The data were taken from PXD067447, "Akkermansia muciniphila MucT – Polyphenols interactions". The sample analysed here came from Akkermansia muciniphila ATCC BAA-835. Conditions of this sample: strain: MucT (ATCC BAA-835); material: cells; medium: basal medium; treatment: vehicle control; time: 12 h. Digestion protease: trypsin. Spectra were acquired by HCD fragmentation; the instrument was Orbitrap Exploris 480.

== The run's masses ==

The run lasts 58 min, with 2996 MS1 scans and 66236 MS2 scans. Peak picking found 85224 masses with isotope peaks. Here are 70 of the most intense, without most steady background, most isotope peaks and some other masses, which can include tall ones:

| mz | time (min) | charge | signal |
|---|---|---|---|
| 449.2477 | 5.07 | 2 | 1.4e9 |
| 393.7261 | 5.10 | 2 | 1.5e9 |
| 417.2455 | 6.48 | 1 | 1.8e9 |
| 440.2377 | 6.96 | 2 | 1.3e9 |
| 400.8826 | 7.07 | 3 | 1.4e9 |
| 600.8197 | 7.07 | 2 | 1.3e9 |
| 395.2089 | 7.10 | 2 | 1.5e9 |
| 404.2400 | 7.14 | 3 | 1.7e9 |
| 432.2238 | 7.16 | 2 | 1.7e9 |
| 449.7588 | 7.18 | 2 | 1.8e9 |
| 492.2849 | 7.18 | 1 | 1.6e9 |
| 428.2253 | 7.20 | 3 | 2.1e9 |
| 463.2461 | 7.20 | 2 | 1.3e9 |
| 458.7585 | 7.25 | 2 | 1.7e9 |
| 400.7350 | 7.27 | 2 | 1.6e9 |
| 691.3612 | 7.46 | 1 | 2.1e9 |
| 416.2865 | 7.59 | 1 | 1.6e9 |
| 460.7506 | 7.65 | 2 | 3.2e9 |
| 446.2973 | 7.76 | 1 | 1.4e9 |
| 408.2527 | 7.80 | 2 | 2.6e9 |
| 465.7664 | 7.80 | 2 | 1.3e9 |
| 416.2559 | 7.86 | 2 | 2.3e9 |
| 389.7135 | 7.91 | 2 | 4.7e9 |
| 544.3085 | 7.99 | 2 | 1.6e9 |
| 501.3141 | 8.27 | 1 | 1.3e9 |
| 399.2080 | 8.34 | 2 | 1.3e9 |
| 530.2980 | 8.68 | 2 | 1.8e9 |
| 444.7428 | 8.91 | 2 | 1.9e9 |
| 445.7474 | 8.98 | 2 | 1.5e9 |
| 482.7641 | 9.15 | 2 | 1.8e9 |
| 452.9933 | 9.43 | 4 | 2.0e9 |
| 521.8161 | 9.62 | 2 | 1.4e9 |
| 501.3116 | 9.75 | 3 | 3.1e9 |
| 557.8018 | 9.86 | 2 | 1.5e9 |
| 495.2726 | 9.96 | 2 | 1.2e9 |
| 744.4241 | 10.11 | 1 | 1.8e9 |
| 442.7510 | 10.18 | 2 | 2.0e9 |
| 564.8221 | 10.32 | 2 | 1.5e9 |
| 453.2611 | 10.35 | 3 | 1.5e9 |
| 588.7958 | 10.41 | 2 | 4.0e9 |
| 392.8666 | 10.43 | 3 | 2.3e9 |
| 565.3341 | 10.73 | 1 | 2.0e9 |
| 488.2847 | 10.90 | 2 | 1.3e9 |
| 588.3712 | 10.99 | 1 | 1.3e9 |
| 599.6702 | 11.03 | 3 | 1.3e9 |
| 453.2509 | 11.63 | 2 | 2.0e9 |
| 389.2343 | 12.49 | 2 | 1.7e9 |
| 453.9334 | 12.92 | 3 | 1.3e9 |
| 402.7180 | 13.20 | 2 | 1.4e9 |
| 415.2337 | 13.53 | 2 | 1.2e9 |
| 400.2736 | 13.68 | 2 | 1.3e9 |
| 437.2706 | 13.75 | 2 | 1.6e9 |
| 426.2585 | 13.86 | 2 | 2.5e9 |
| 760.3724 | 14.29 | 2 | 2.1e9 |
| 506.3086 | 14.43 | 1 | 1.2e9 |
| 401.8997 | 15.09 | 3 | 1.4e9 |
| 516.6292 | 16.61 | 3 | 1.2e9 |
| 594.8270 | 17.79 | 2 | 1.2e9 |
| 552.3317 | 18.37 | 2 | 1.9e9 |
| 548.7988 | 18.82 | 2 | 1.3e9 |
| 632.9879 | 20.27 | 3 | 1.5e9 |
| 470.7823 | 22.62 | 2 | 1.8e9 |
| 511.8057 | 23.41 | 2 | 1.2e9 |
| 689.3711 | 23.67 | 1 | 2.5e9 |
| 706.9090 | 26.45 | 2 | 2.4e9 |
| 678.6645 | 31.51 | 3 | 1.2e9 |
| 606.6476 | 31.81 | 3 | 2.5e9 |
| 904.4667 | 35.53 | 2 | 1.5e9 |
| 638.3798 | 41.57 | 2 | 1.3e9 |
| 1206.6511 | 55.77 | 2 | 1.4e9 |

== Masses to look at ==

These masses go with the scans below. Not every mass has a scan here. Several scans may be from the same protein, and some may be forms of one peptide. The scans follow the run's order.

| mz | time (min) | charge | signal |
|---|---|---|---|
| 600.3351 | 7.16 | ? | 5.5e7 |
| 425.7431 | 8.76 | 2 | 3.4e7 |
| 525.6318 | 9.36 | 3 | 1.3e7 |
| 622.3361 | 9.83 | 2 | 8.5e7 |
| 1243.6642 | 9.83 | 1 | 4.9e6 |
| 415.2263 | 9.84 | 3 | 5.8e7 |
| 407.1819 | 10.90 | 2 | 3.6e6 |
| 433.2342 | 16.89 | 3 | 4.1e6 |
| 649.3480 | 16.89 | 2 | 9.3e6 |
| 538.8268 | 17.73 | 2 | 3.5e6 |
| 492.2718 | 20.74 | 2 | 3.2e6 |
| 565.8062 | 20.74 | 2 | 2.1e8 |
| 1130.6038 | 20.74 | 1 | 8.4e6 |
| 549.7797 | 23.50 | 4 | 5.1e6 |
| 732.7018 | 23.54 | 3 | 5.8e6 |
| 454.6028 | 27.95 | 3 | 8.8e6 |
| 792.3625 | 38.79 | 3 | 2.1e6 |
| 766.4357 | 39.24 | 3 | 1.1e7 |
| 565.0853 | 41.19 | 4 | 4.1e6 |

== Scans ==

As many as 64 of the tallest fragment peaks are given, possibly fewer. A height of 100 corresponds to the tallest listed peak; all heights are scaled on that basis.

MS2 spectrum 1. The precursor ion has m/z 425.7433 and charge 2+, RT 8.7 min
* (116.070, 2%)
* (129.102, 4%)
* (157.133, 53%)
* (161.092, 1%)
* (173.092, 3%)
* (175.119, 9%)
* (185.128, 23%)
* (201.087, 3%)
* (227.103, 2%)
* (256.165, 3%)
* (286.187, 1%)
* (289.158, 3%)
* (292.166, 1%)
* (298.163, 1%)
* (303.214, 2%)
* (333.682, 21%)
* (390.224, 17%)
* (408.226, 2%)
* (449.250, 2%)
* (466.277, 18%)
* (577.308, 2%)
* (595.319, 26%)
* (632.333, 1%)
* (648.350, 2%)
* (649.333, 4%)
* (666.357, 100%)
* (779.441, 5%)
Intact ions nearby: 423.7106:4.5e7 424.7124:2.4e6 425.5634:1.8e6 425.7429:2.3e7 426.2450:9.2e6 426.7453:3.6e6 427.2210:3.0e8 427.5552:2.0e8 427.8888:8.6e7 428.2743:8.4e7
Proposed sequence: ALAEYKR
Reliability: 99%
Ion assignments: a2 = 157.133, internal AE-CO = 173.092, y1 = 175.119, b2 = 185.128, internal AE = 201.087, b3 = 256.165, y2-NH3 = 286.187, y4-H2O^2 = 289.158, internal YK = 292.166, y4^2 = 298.163, y2 = 303.214, y5^2 = 333.682, y6^2 = 390.224, y3-NH3 = 449.250, y3 = 466.277, y4-H2O = 577.308, y4 = 595.319, y5-H2O = 648.350, y5-NH3 = 649.333, y5 = 666.357, y6 = 779.441

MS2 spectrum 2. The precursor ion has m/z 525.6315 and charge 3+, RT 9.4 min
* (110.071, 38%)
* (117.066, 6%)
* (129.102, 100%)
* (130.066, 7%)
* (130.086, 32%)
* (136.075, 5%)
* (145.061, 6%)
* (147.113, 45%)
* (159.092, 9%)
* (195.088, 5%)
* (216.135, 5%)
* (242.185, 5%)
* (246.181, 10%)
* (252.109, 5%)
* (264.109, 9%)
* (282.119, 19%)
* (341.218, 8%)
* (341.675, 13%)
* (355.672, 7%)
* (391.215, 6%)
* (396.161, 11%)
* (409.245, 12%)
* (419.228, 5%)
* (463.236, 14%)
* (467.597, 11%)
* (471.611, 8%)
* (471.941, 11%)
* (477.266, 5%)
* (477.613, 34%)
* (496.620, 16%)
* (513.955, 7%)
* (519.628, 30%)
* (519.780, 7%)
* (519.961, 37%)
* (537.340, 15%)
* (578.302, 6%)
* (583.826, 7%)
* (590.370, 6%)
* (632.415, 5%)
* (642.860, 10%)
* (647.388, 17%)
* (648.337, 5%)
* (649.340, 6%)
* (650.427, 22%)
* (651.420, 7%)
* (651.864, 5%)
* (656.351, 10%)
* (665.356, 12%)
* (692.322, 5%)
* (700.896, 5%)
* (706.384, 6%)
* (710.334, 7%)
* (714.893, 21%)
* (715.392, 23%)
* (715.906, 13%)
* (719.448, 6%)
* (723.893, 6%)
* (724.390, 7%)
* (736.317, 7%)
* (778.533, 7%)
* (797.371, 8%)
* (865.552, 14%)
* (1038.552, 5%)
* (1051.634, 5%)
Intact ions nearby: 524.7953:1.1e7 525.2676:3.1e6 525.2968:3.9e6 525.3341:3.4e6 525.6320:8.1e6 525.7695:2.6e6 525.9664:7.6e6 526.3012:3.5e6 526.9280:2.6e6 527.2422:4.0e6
Proposed sequence: SGHNKWSKIKYVK
Reliability: 99%
Ion assignments: immonium H = 110.071, a2 = 117.066, y1-H2O = 129.102, y1-NH3 = 130.086, immonium Y = 136.075, b2 = 145.061, y1 = 147.113, immonium W = 159.092, internal GH = 195.088, internal SK = 216.135, internal KI = 242.185, y2 = 246.181, internal HN = 252.109, b3-H2O = 264.109, b3 = 282.119, b6^2 = 355.672, b4 = 396.161, y3 = 409.245, b8^2 = 463.236, y11^3 = 477.613, y12^3 = 496.620, precursor-H2O^3 = 519.628, b9^2 = 519.780, precursor-NH3^3 = 519.961, y4 = 537.340, b10^2 = 583.826, y9^2 = 590.370, y10^2 = 647.388, y5 = 650.427, b11-H2O^2 = 656.351, b11^2 = 665.356, b6-H2O = 692.322, b12-NH3^2 = 706.384, b6 = 710.334, b12^2 = 714.893, b12^2 isotope = 715.392, b7 = 797.371, y7 = 865.552, b9 = 1038.552, y8 = 1051.634

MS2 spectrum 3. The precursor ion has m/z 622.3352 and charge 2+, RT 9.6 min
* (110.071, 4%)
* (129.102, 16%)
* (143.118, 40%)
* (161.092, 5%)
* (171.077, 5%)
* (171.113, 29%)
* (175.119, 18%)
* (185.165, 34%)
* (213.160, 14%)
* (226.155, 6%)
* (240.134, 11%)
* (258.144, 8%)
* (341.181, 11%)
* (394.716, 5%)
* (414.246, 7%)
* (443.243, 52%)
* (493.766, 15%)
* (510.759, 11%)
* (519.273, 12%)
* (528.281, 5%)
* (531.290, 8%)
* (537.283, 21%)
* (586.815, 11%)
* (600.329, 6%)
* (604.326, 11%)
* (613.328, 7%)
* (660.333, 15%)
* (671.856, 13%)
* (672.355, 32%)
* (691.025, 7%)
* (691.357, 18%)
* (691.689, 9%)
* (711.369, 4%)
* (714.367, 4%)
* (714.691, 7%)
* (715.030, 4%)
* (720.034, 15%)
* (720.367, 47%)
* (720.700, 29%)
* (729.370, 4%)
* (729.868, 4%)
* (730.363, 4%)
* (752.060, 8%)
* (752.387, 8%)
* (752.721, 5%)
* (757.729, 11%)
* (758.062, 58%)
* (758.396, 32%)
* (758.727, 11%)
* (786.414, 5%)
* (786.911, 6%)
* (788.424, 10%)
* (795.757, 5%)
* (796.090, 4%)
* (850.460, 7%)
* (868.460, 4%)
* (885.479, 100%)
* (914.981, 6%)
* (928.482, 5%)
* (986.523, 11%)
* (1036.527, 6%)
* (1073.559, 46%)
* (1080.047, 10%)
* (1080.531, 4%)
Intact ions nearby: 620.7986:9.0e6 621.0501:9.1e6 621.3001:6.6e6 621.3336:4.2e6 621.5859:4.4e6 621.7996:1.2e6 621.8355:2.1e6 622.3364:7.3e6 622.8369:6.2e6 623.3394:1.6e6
Proposed sequence: AVSTPKENIER
Reliability: 99%
Ion assignments: a2 = 143.118, b2 = 171.113, y1 = 175.119, internal PK = 226.155, b3-H2O = 240.134, b3 = 258.144, b4-H2O = 341.181, y6^2 = 394.716, y7^2 = 443.243, y8^2 = 493.766, y9-H2O^2 = 528.281, y4 = 531.290, y9^2 = 537.283, y10^2 = 586.815, precursor-H2O^2 = 613.328, y5 = 660.333, internal PKENIE = 711.369, y6 = 788.424, y7 = 885.479, y8 = 986.523, y9 = 1073.559

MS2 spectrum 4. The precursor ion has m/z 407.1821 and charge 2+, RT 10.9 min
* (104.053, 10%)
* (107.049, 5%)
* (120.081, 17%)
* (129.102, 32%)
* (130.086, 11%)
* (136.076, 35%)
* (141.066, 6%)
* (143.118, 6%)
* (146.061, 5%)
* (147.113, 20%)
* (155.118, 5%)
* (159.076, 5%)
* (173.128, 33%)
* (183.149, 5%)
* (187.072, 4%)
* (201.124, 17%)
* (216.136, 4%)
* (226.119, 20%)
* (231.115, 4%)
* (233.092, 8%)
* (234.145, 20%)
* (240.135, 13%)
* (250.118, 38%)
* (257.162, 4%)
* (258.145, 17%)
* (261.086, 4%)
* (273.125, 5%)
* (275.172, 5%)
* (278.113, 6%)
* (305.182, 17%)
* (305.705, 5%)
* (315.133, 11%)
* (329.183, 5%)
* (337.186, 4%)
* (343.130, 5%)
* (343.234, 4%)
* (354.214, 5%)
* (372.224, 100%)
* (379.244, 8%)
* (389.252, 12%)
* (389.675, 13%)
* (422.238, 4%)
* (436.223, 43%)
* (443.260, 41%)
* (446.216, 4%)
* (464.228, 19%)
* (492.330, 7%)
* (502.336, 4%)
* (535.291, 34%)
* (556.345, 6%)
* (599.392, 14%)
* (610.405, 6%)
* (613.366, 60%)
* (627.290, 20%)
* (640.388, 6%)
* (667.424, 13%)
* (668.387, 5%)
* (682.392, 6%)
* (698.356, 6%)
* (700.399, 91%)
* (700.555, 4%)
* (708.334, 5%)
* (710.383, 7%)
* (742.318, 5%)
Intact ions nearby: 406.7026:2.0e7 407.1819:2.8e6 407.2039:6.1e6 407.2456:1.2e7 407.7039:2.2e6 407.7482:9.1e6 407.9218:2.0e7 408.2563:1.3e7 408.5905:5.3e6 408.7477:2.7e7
Proposed sequence: ADYGTMR
Reliability: 90%
Ion assignments: immonium M = 104.053, immonium Y = 136.076, a2 = 159.076, b2 = 187.072, y4-H2O = 446.216, y4 = 464.228, y5 = 627.290, y6 = 742.318
Likely co-fragmented peptide: LSGIAPQK (2+), giving y1 = 147.113, b2 = 201.124, b3 = 258.145, y2 = 275.172, y3 = 372.224, y4 = 443.260, y5 = 556.345, y6 = 613.366, y7 = 700.399

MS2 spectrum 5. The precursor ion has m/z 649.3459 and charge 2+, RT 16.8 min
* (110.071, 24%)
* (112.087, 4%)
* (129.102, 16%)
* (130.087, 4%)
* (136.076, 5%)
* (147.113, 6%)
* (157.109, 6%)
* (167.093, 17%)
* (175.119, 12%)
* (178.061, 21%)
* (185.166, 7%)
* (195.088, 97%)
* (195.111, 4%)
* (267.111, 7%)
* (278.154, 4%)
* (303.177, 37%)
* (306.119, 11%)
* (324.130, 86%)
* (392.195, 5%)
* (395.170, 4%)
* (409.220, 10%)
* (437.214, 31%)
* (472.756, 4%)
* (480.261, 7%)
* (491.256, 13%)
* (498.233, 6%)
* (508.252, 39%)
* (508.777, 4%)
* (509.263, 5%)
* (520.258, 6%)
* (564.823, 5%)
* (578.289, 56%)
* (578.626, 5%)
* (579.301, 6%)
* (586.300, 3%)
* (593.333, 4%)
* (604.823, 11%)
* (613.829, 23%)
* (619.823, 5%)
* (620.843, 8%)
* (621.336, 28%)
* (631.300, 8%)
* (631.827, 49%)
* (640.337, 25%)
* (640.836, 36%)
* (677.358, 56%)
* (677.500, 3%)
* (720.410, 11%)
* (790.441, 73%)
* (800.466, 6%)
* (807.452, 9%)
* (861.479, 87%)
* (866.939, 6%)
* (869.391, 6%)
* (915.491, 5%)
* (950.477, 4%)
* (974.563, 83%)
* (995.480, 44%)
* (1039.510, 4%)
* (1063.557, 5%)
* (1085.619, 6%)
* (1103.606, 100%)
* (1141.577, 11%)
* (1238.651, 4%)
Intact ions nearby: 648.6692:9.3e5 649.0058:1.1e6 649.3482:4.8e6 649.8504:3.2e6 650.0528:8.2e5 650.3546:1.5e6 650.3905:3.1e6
Proposed sequence: GHELALVSGTGTR
Reliability: 99%
Ion assignments: immonium H = 110.071, immonium R-NH3 = 112.087, y1-H2O = 157.109, a2 = 167.093, y1 = 175.119, b2 = 195.088, internal HE = 267.111, b3-H2O = 306.119, b3 = 324.130, a4 = 409.220, b4 = 437.214, y5 = 491.256, b5 = 508.252, y6 = 578.289, b6 = 621.336, precursor-H2O^2 = 640.337, precursor-NH3^2 = 640.836, y7 = 677.358, b7 = 720.410, y8 = 790.441, y9 = 861.479, y10 = 974.563, y11 = 1103.606

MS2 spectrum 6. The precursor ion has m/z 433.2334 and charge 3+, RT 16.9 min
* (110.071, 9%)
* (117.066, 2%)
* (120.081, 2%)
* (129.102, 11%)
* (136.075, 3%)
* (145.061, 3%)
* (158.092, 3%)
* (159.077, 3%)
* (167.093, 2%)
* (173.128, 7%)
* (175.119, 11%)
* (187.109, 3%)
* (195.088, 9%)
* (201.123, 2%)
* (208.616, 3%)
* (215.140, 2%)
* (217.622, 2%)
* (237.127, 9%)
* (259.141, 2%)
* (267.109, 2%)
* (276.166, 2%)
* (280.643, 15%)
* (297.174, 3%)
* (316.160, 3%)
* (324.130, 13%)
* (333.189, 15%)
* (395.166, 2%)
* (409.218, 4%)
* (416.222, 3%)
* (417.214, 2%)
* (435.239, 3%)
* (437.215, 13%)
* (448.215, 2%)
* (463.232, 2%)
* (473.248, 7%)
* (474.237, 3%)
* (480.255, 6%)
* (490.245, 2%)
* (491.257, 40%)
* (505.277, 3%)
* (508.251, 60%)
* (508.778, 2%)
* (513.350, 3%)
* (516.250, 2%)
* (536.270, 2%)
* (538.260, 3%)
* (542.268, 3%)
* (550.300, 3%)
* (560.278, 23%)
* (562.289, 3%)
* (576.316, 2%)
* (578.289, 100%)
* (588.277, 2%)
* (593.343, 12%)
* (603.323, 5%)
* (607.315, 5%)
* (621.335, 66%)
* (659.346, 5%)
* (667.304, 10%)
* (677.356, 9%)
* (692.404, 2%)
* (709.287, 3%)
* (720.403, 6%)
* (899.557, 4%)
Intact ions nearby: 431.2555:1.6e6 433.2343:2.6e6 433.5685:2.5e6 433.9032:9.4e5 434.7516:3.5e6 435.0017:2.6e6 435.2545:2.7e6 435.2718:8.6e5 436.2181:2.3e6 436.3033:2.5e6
The same neutral mass as scan 5, at another charge and at about the same time. Recurring here: that scan's b4, b5, b6, b7, y1, y5, y6 and y7.
Proposed sequence: GHELALVSGTGTR
Reliability: 99%
Ion assignments: immonium H = 110.071, internal SG-CO = 117.066, internal SG = 145.061, y1-NH3 = 158.092, internal GT = 159.077, a2 = 167.093, y1 = 175.119, internal VS = 187.109, b2 = 195.088, y4-H2O^2 = 208.616, y4^2 = 217.622, y5-H2O^2 = 237.127, y2-NH3 = 259.141, internal HE = 267.109, y2 = 276.166, y6-H2O^2 = 280.643, y3-NH3 = 316.160, b3 = 324.130, y3 = 333.189, a4 = 409.218, y4-H2O = 416.222, b4 = 437.215, y5-H2O = 473.248, a5 = 480.255, b5-H2O = 490.245, y5 = 491.257, b5 = 508.251, y6-H2O = 560.278, b12^2 = 562.289, y6 = 578.289, a6 = 593.343, b6-H2O = 603.323, b6 = 621.335, y7-H2O = 659.346, y7 = 677.356, a7 = 692.404, b7 = 720.403

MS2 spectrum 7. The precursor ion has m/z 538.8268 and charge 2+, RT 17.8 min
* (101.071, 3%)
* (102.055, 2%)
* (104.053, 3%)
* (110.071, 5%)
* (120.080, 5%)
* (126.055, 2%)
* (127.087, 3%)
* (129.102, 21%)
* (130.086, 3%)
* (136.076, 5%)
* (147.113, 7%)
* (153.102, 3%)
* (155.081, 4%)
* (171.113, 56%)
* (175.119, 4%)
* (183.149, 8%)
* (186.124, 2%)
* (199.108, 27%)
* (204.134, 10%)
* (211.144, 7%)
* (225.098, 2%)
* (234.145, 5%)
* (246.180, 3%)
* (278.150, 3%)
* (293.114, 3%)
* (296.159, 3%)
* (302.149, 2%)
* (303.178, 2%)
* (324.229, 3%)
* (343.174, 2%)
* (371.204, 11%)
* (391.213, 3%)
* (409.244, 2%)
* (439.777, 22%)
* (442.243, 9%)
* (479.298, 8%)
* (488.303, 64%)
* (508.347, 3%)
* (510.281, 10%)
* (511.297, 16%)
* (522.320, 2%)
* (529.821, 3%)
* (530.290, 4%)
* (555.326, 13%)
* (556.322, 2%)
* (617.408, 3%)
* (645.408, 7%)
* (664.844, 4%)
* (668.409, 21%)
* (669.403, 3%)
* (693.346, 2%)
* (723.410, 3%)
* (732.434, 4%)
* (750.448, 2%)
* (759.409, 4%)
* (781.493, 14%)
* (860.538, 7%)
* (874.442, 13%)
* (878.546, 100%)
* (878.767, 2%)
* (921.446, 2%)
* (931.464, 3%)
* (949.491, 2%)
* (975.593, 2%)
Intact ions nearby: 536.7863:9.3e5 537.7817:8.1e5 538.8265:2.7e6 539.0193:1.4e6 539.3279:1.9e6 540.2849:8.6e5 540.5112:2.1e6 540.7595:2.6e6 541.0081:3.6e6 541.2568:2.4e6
Proposed sequence: TPPLILAHSK
Reliability: 99%
Ion assignments: immonium H = 110.071, y1-H2O = 129.102, y1-NH3 = 130.086, y1 = 147.113, a2 = 171.113, internal PL-CO = 183.149, b2 = 199.108, internal PL = 211.144, internal HS = 225.098, y2 = 234.145, b3-H2O = 278.150, b3 = 296.159, internal PLI = 324.229, y3 = 371.204, b4 = 409.244, y8^2 = 439.777, y4 = 442.243, y9-H2O^2 = 479.298, y9^2 = 488.303, internal PLILA = 508.347, precursor-H2O^2 = 529.821, y5 = 555.326, b6-H2O = 617.408, internal PLILAH = 645.408, y6 = 668.409, y7 = 781.493, y8-H2O = 860.538, y8 = 878.546, y9 = 975.593

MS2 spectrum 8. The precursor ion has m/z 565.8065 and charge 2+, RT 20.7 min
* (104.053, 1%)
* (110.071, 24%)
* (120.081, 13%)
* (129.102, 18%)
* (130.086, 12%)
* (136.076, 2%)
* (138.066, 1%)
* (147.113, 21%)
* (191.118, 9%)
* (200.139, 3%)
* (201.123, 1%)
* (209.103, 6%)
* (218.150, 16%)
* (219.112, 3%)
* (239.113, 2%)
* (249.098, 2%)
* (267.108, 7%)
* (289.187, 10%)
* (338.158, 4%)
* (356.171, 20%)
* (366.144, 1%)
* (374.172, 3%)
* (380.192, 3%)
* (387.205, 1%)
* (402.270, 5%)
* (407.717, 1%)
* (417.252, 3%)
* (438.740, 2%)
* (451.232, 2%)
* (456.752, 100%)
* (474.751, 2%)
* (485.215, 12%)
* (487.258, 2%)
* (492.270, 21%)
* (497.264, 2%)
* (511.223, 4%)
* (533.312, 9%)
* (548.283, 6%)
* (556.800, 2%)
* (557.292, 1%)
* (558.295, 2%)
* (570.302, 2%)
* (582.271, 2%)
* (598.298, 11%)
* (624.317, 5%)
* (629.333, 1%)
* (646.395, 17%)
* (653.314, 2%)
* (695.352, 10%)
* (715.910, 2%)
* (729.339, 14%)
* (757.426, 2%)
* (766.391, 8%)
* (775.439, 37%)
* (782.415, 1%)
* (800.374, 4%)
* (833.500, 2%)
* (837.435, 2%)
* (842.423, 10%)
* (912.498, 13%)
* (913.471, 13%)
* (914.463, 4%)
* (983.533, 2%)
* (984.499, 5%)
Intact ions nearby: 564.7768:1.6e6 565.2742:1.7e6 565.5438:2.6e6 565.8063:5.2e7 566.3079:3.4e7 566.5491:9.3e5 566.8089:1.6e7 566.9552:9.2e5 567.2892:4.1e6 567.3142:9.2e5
Proposed sequence: FAHEIMLAAK
Reliability: 99%
Ion assignments: immonium M = 104.053, immonium H = 110.071, immonium F = 120.081, y1-H2O = 129.102, y1-NH3 = 130.086, y1 = 147.113, a2 = 191.118, y2-H2O = 200.139, y2-NH3 = 201.123, internal AH = 209.103, y2 = 218.150, b2 = 219.112, internal HE-CO = 239.113, internal HE-H2O = 249.098, internal HE = 267.108, y3 = 289.187, b3-H2O = 338.158, b3 = 356.171, internal EIM = 374.172, internal HEI = 380.192, internal MLAA = 387.205, y4 = 402.270, internal AHEI = 451.232, y8^2 = 456.752, b4 = 485.215, internal EIML = 487.258, y9^2 = 492.270, y5 = 533.312, precursor-H2O^2 = 556.800, precursor-NH3^2 = 557.292, a5 = 570.302, b5 = 598.298, y6 = 646.395, b6 = 729.339, y7-H2O = 757.426, y7 = 775.439, b7 = 842.423, y8 = 912.498, y9 = 983.533, b9 = 984.499

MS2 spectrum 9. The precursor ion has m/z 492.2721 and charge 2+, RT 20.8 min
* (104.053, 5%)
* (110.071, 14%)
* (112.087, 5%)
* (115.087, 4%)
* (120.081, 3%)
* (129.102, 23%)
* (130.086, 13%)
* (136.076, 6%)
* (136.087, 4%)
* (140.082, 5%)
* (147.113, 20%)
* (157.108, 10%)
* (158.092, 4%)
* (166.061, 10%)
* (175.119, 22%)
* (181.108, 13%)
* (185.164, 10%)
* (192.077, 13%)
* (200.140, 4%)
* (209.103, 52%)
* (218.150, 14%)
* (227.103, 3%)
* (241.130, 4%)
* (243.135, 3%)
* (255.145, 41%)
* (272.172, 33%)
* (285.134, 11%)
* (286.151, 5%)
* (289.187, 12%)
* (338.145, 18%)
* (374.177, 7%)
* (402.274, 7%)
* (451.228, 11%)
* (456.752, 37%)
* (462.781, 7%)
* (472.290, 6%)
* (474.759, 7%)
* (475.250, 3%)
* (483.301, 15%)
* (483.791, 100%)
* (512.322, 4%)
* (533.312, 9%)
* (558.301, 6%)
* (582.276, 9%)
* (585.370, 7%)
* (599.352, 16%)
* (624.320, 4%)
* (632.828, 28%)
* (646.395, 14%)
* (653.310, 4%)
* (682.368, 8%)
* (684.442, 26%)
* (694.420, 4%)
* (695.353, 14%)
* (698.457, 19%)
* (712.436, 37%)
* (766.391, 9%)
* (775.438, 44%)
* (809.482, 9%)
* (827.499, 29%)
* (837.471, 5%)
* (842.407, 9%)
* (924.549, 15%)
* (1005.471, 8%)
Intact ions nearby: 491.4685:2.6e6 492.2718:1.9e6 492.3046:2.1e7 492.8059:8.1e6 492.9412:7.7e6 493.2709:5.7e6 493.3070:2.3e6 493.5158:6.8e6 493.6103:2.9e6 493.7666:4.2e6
Against scan 8, this peptide measures about 147.07 Da lighter. The two peak together, so the shorter may have broken off the longer in the ion source. Recurring here: scan 8's y1, y2, y3, y4, y5, y6, y7 and y8^2. Shifted by that mass: that scan's b3 to 209.103 (b2 here), b4 to 338.145 (b3 here), b5 to 451.228 (b4 here), b6 to 582.276 (b5 here), b7 to 695.353 (b6 here).
Proposed sequence: AHEIMLAAK
Reliability: 99%
Ion assignments: immonium M = 104.053, immonium H = 110.071, y1-H2O = 129.102, y1-NH3 = 130.086, y1 = 147.113, a2 = 181.108, y2-H2O = 200.140, b2 = 209.103, y2 = 218.150, y3 = 289.187, b3 = 338.145, internal EIM = 374.177, y4 = 402.274, b4 = 451.228, y8^2 = 456.752, y5 = 533.312, b5 = 582.276, y6 = 646.395, b6 = 695.353, b7 = 766.391, y7 = 775.438

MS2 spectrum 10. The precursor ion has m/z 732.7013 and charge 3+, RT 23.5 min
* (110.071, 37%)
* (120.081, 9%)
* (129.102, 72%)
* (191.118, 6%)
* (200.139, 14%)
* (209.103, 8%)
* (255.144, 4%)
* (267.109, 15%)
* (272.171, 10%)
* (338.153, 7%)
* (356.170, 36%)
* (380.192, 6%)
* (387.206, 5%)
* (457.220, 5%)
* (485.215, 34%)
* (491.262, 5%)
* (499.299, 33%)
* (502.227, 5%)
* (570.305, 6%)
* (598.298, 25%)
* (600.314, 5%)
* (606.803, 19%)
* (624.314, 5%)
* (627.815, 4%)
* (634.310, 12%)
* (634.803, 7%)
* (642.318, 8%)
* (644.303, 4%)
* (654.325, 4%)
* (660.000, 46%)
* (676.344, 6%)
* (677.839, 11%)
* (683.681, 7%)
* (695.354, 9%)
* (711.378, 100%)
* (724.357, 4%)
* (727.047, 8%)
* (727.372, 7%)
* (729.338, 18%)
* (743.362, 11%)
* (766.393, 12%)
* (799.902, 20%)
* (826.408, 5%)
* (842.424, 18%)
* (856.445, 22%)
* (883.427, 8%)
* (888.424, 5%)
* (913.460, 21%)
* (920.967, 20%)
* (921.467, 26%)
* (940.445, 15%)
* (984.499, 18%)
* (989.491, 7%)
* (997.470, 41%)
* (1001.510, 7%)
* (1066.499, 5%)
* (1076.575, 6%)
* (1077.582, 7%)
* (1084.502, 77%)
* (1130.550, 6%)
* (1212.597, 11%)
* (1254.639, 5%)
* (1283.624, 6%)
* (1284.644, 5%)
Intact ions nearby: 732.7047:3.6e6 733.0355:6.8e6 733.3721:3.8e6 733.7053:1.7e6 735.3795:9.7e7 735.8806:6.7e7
Compared with scan 8, the neutral mass is about 1065.48 Da heavier. The peaks in common include that scan's b3, b4, b5, b6, b7 and b9. Moved by the same mass, divided by the ion's charge: that scan's y1 to 1212.597 (y12 here), y2 to 1283.624 (y13 here), y8^2 to 989.491 (y19^2 here).
Proposed sequence: FAHEIMLAAKSGGGDPDLNPR
Reliability: 99%
Ion assignments: immonium H = 110.071, immonium F = 120.081, a2 = 191.118, internal AK = 200.139, internal AH = 209.103, y2-NH3 = 255.144, internal HE = 267.109, y2 = 272.171, b3 = 356.170, internal HEI = 380.192, internal MLAA = 387.206, a4 = 457.220, b4 = 485.215, y4 = 499.299, a5 = 570.305, b5 = 598.298, b11^2 = 600.314, y12^2 = 606.803, y13^2 = 642.318, y19^3 = 660.000, y14^2 = 677.839, y20^3 = 683.681, y6 = 711.378, b6 = 729.338, b15^2 = 743.362, y16^2 = 799.902, y7 = 826.408, b7 = 842.424, y17^2 = 856.445, y8 = 883.427, b8 = 913.460, y18^2 = 920.967, y18^2 isotope = 921.467, y9 = 940.445, b9 = 984.499, y19^2 = 989.491, y10 = 997.470, y11-H2O = 1066.499, y11 = 1084.502, y12 = 1212.597, y13 = 1283.624

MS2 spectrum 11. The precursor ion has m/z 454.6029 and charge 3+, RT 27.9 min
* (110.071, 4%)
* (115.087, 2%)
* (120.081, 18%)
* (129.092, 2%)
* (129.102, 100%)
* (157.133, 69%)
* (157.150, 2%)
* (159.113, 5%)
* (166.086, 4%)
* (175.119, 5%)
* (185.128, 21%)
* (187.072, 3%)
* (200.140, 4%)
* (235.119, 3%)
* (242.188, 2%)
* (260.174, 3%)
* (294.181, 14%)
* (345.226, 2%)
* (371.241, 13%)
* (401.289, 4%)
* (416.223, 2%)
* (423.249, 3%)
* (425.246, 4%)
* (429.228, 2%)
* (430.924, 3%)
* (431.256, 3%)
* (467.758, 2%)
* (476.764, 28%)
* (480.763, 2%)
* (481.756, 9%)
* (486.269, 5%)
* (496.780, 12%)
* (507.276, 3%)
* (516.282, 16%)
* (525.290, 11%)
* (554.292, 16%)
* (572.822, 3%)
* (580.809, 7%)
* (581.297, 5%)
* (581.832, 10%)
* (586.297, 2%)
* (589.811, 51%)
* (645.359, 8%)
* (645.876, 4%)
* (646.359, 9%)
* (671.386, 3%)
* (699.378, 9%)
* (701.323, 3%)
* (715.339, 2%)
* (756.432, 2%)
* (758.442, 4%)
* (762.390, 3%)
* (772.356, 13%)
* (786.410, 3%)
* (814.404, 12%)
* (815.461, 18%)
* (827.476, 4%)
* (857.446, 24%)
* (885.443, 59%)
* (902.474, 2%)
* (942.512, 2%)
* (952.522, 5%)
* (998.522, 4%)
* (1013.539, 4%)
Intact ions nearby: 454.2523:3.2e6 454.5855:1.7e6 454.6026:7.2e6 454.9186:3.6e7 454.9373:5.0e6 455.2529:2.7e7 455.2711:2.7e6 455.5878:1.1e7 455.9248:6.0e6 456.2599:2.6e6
Proposed sequence: AKLPHGLEDLIR
Reliability: 99%
Ion assignments: immonium H = 110.071, y1 = 175.119, b2 = 200.140, y3 = 401.289, y11^3 = 430.924, y11^3 isotope = 431.256, y8-H2O^2 = 467.758, y8^2 = 476.764, y9-H2O^2 = 516.282, y9^2 = 525.290, y10-H2O^2 = 572.822, y10^2 = 581.832, y5 = 645.359, y11^2 = 645.876, y6 = 758.442, y7 = 815.461, y8 = 952.522

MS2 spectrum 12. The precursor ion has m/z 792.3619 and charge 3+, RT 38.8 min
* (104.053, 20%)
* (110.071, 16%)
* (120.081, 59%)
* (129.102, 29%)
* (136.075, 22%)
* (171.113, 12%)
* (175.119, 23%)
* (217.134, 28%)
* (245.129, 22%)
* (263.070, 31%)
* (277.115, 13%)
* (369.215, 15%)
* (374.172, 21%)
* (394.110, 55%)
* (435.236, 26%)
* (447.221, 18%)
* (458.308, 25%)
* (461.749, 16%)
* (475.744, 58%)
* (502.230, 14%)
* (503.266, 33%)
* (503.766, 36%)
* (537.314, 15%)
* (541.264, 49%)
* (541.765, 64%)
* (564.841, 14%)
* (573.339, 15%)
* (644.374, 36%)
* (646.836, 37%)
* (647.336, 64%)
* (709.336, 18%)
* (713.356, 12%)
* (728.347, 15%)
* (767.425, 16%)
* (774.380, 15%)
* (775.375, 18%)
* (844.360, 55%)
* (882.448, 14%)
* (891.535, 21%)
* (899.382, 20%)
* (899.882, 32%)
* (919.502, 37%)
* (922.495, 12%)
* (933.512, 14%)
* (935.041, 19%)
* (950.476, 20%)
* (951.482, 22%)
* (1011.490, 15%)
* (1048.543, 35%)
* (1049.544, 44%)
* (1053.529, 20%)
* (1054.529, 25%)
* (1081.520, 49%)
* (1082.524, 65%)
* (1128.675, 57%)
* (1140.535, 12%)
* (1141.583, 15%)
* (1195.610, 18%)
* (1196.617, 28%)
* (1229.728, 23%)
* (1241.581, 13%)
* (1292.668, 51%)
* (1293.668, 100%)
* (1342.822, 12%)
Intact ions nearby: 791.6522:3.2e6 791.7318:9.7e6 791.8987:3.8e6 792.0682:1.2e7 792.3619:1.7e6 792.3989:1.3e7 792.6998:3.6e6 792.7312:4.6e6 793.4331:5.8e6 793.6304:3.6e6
Proposed sequence: LGFELQPCDMTEEDMVFSKR
Reliability: 99%
Ion assignments: immonium M = 104.053, immonium F = 120.081, b2 = 171.113, y1 = 175.119, b4 = 447.221, y4 = 537.314, y6 = 767.425, y14^2 = 844.360, y7 = 882.448, y15-H2O^2 = 899.382, y15-NH3^2 = 899.882, y8 = 1011.490, y9 = 1140.535, y10 = 1241.581
Likely co-fragmented peptide: HRDKGDLGAMPFEQFADLVAR (3+), giving y4 = 458.308, y5 = 573.339, y6 = 644.374, b6 = 709.336, y8 = 919.502, b9 = 950.476, y9 = 1048.543, b10 = 1081.520, y10 = 1195.610, y11 = 1292.668

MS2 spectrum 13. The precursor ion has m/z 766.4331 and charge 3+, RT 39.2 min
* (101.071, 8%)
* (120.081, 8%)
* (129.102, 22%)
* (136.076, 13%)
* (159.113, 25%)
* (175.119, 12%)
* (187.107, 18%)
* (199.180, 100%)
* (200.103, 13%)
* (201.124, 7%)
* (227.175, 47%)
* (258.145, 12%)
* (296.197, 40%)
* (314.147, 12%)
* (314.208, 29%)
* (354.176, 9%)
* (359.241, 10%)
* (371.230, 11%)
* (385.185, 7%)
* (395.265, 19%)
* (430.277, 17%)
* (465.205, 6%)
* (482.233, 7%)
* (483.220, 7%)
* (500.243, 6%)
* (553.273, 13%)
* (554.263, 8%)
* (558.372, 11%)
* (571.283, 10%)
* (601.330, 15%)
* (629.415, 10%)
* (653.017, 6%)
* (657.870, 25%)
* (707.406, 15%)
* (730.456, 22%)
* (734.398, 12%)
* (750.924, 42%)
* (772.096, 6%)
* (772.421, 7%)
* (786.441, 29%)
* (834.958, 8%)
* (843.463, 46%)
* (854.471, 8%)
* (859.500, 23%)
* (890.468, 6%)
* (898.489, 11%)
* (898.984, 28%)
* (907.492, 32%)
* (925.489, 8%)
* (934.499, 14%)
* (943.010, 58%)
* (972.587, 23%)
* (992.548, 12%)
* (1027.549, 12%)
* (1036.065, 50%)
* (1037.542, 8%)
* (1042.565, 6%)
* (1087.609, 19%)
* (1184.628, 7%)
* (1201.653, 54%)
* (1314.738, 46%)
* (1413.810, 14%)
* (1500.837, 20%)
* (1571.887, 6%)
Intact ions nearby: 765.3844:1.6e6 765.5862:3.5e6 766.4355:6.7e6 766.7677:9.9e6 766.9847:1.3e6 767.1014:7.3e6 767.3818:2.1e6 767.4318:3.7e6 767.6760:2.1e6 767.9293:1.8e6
Proposed sequence: LISVAQNASVINDLETAKAALR
Reliability: 99%
Ion assignments: immonium Q = 101.071, internal SV-CO = 159.113, y1 = 175.119, internal SV = 187.107, a2 = 199.180, internal AQ = 200.103, internal IS = 201.124, b2 = 227.175, internal SVA = 258.145, b3-H2O = 296.197, internal AQN = 314.147, b3 = 314.208, y3 = 359.241, internal ISVA = 371.230, internal AQNA = 385.185, b4-H2O = 395.265, y4 = 430.277, y5 = 558.372, y11^2 = 601.330, y6 = 629.415, y12^2 = 657.870, y13^2 = 707.406, y7 = 730.456, y14^2 = 750.924, y15^2 = 786.441, y16^2 = 843.463, y8 = 859.500, y17-H2O^2 = 898.489, y17-NH3^2 = 898.984, y17^2 = 907.492, y18^2 = 943.010, y9 = 972.587, y19^2 = 992.548, y20-NH3^2 = 1027.549, y20^2 = 1036.065, y10 = 1087.609, y11-NH3 = 1184.628, y11 = 1201.653, y12 = 1314.738, y13 = 1413.810, y14 = 1500.837, y15 = 1571.887

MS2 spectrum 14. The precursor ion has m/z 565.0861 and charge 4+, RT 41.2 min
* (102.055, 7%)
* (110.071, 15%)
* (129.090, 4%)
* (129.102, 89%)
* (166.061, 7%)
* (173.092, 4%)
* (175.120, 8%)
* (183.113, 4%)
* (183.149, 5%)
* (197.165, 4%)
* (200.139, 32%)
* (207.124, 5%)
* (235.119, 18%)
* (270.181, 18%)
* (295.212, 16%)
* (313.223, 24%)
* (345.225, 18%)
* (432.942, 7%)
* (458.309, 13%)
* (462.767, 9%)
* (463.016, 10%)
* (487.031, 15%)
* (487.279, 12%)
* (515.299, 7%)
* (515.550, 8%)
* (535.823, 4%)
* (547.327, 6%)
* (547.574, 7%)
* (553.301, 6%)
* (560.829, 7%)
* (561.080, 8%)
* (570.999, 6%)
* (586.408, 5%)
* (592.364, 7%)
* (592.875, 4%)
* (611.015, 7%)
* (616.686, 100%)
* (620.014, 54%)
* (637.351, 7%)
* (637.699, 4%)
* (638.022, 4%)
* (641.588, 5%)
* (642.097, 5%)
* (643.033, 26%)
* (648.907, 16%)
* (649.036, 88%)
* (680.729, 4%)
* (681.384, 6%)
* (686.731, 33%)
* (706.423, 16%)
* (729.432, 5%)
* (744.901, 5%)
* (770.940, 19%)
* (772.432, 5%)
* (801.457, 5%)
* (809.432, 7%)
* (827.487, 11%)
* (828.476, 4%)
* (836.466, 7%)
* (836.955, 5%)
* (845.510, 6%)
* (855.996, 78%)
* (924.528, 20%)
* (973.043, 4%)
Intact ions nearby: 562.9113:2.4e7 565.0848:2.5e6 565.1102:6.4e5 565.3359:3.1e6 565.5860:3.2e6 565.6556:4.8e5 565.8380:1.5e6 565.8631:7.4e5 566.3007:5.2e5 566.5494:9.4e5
Compared with scan 11, the neutral mass is about 895.53 Da heavier. Shared peaks include that scan's b2 and y1. Moved by the same mass, divided by the ion's charge: that scan's y8^2 to 924.528 (y16^2 here), y9^2 to 973.043 (y17^2 here), y11^3 to 729.432 (y19^3 here).
Proposed sequence: AKLPHGLEDLIRQAEKLGIR
Reliability: 99%
Ion assignments: immonium E = 102.055, immonium H = 110.071, y1 = 175.120, b5^3 = 183.113, b2 = 200.139, internal PH-CO = 207.124, internal PH = 235.119, b3-H2O = 295.212, b3 = 313.223, y3 = 345.225, y11^3 = 432.942, y4 = 458.309, y17^4 = 487.031, y17^4 isotope = 487.279, y18^4 = 515.299, y18^4 isotope = 515.550, y9^2 = 535.823, b5 = 547.327, precursor-NH3^4 = 560.829, precursor-NH3^4 isotope = 561.080, y15^3 = 570.999, y5 = 586.408, y10^2 = 592.364, y16^3 = 616.686, y11^2 = 648.907, y17^3 = 649.036, y18^3 = 686.731, y12^2 = 706.423, y19^3 = 729.432, y13^2 = 770.940, y14^2 = 827.487, b8-H2O = 828.476, b15^2 = 836.466, y15^2 = 855.996, y16^2 = 924.528, y17^2 = 973.043

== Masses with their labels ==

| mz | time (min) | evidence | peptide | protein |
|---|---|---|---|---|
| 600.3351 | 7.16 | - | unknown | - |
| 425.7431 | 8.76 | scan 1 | ALAEYKR | Alpha-galactosidase (B2UQF3) |
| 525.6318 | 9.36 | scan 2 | SGHNKWSKIKYVK | Amuc_0709 |
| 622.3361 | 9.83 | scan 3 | AVSTPKENIER | Amuc_0709 |
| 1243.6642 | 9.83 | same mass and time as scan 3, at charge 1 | AVSTPKENIER | Amuc_0709 |
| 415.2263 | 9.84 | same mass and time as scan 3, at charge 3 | AVSTPKENIER | Amuc_0709 |
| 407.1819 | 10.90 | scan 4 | ADYGTMR | Alpha-galactosidase (B2UQF3) |
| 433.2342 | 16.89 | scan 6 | GHELALVSGTGTR | Alpha-galactosidase (B2UQF3) |
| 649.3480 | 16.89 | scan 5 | GHELALVSGTGTR | Alpha-galactosidase (B2UQF3) |
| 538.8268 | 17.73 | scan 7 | TPPLILAHSK | Alpha-galactosidase (B2UQF3) |
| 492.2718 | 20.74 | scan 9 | AHEIMLAAK | Amuc_0709 |
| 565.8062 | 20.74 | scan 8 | FAHEIMLAAK | Amuc_0709 |
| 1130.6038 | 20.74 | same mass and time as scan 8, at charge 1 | FAHEIMLAAK | Amuc_0709 |
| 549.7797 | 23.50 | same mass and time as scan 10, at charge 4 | FAHEIMLAAKSGGGDPDLNPR | Amuc_0709 |
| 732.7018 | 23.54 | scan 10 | FAHEIMLAAKSGGGDPDLNPR | Amuc_0709 |
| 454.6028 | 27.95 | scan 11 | AKLPHGLEDLIR | Alpha-galactosidase (B2UQF3) |
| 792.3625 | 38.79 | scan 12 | LGFELQPCDMTEEDMVFSKR | Alpha-galactosidase (B2UQF3) |
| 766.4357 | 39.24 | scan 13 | LISVAQNASVINDLETAKAALR | Amuc_0709 |
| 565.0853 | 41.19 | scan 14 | AKLPHGLEDLIRQAEKLGIR | Alpha-galactosidase (B2UQF3) |

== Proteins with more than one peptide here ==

- Scans 1, 4, 5, 6, 7, 11, 12 and 14: 7 peptides of Alpha-galactosidase (Amuc_0855, B2UQF3). These scans cover residues 180-192, 262-271, 359-378, 505-511 and 573-599 of its 716 residues.
- Scans 2, 3, 8, 9, 10 and 13: 6 peptides of Probable transcriptional regulatory protein Amuc_0709 (Amuc_0709, B2UQ11). These scans cover residues 2-14, 28-48, 58-68 and 201-222 of its 251 residues.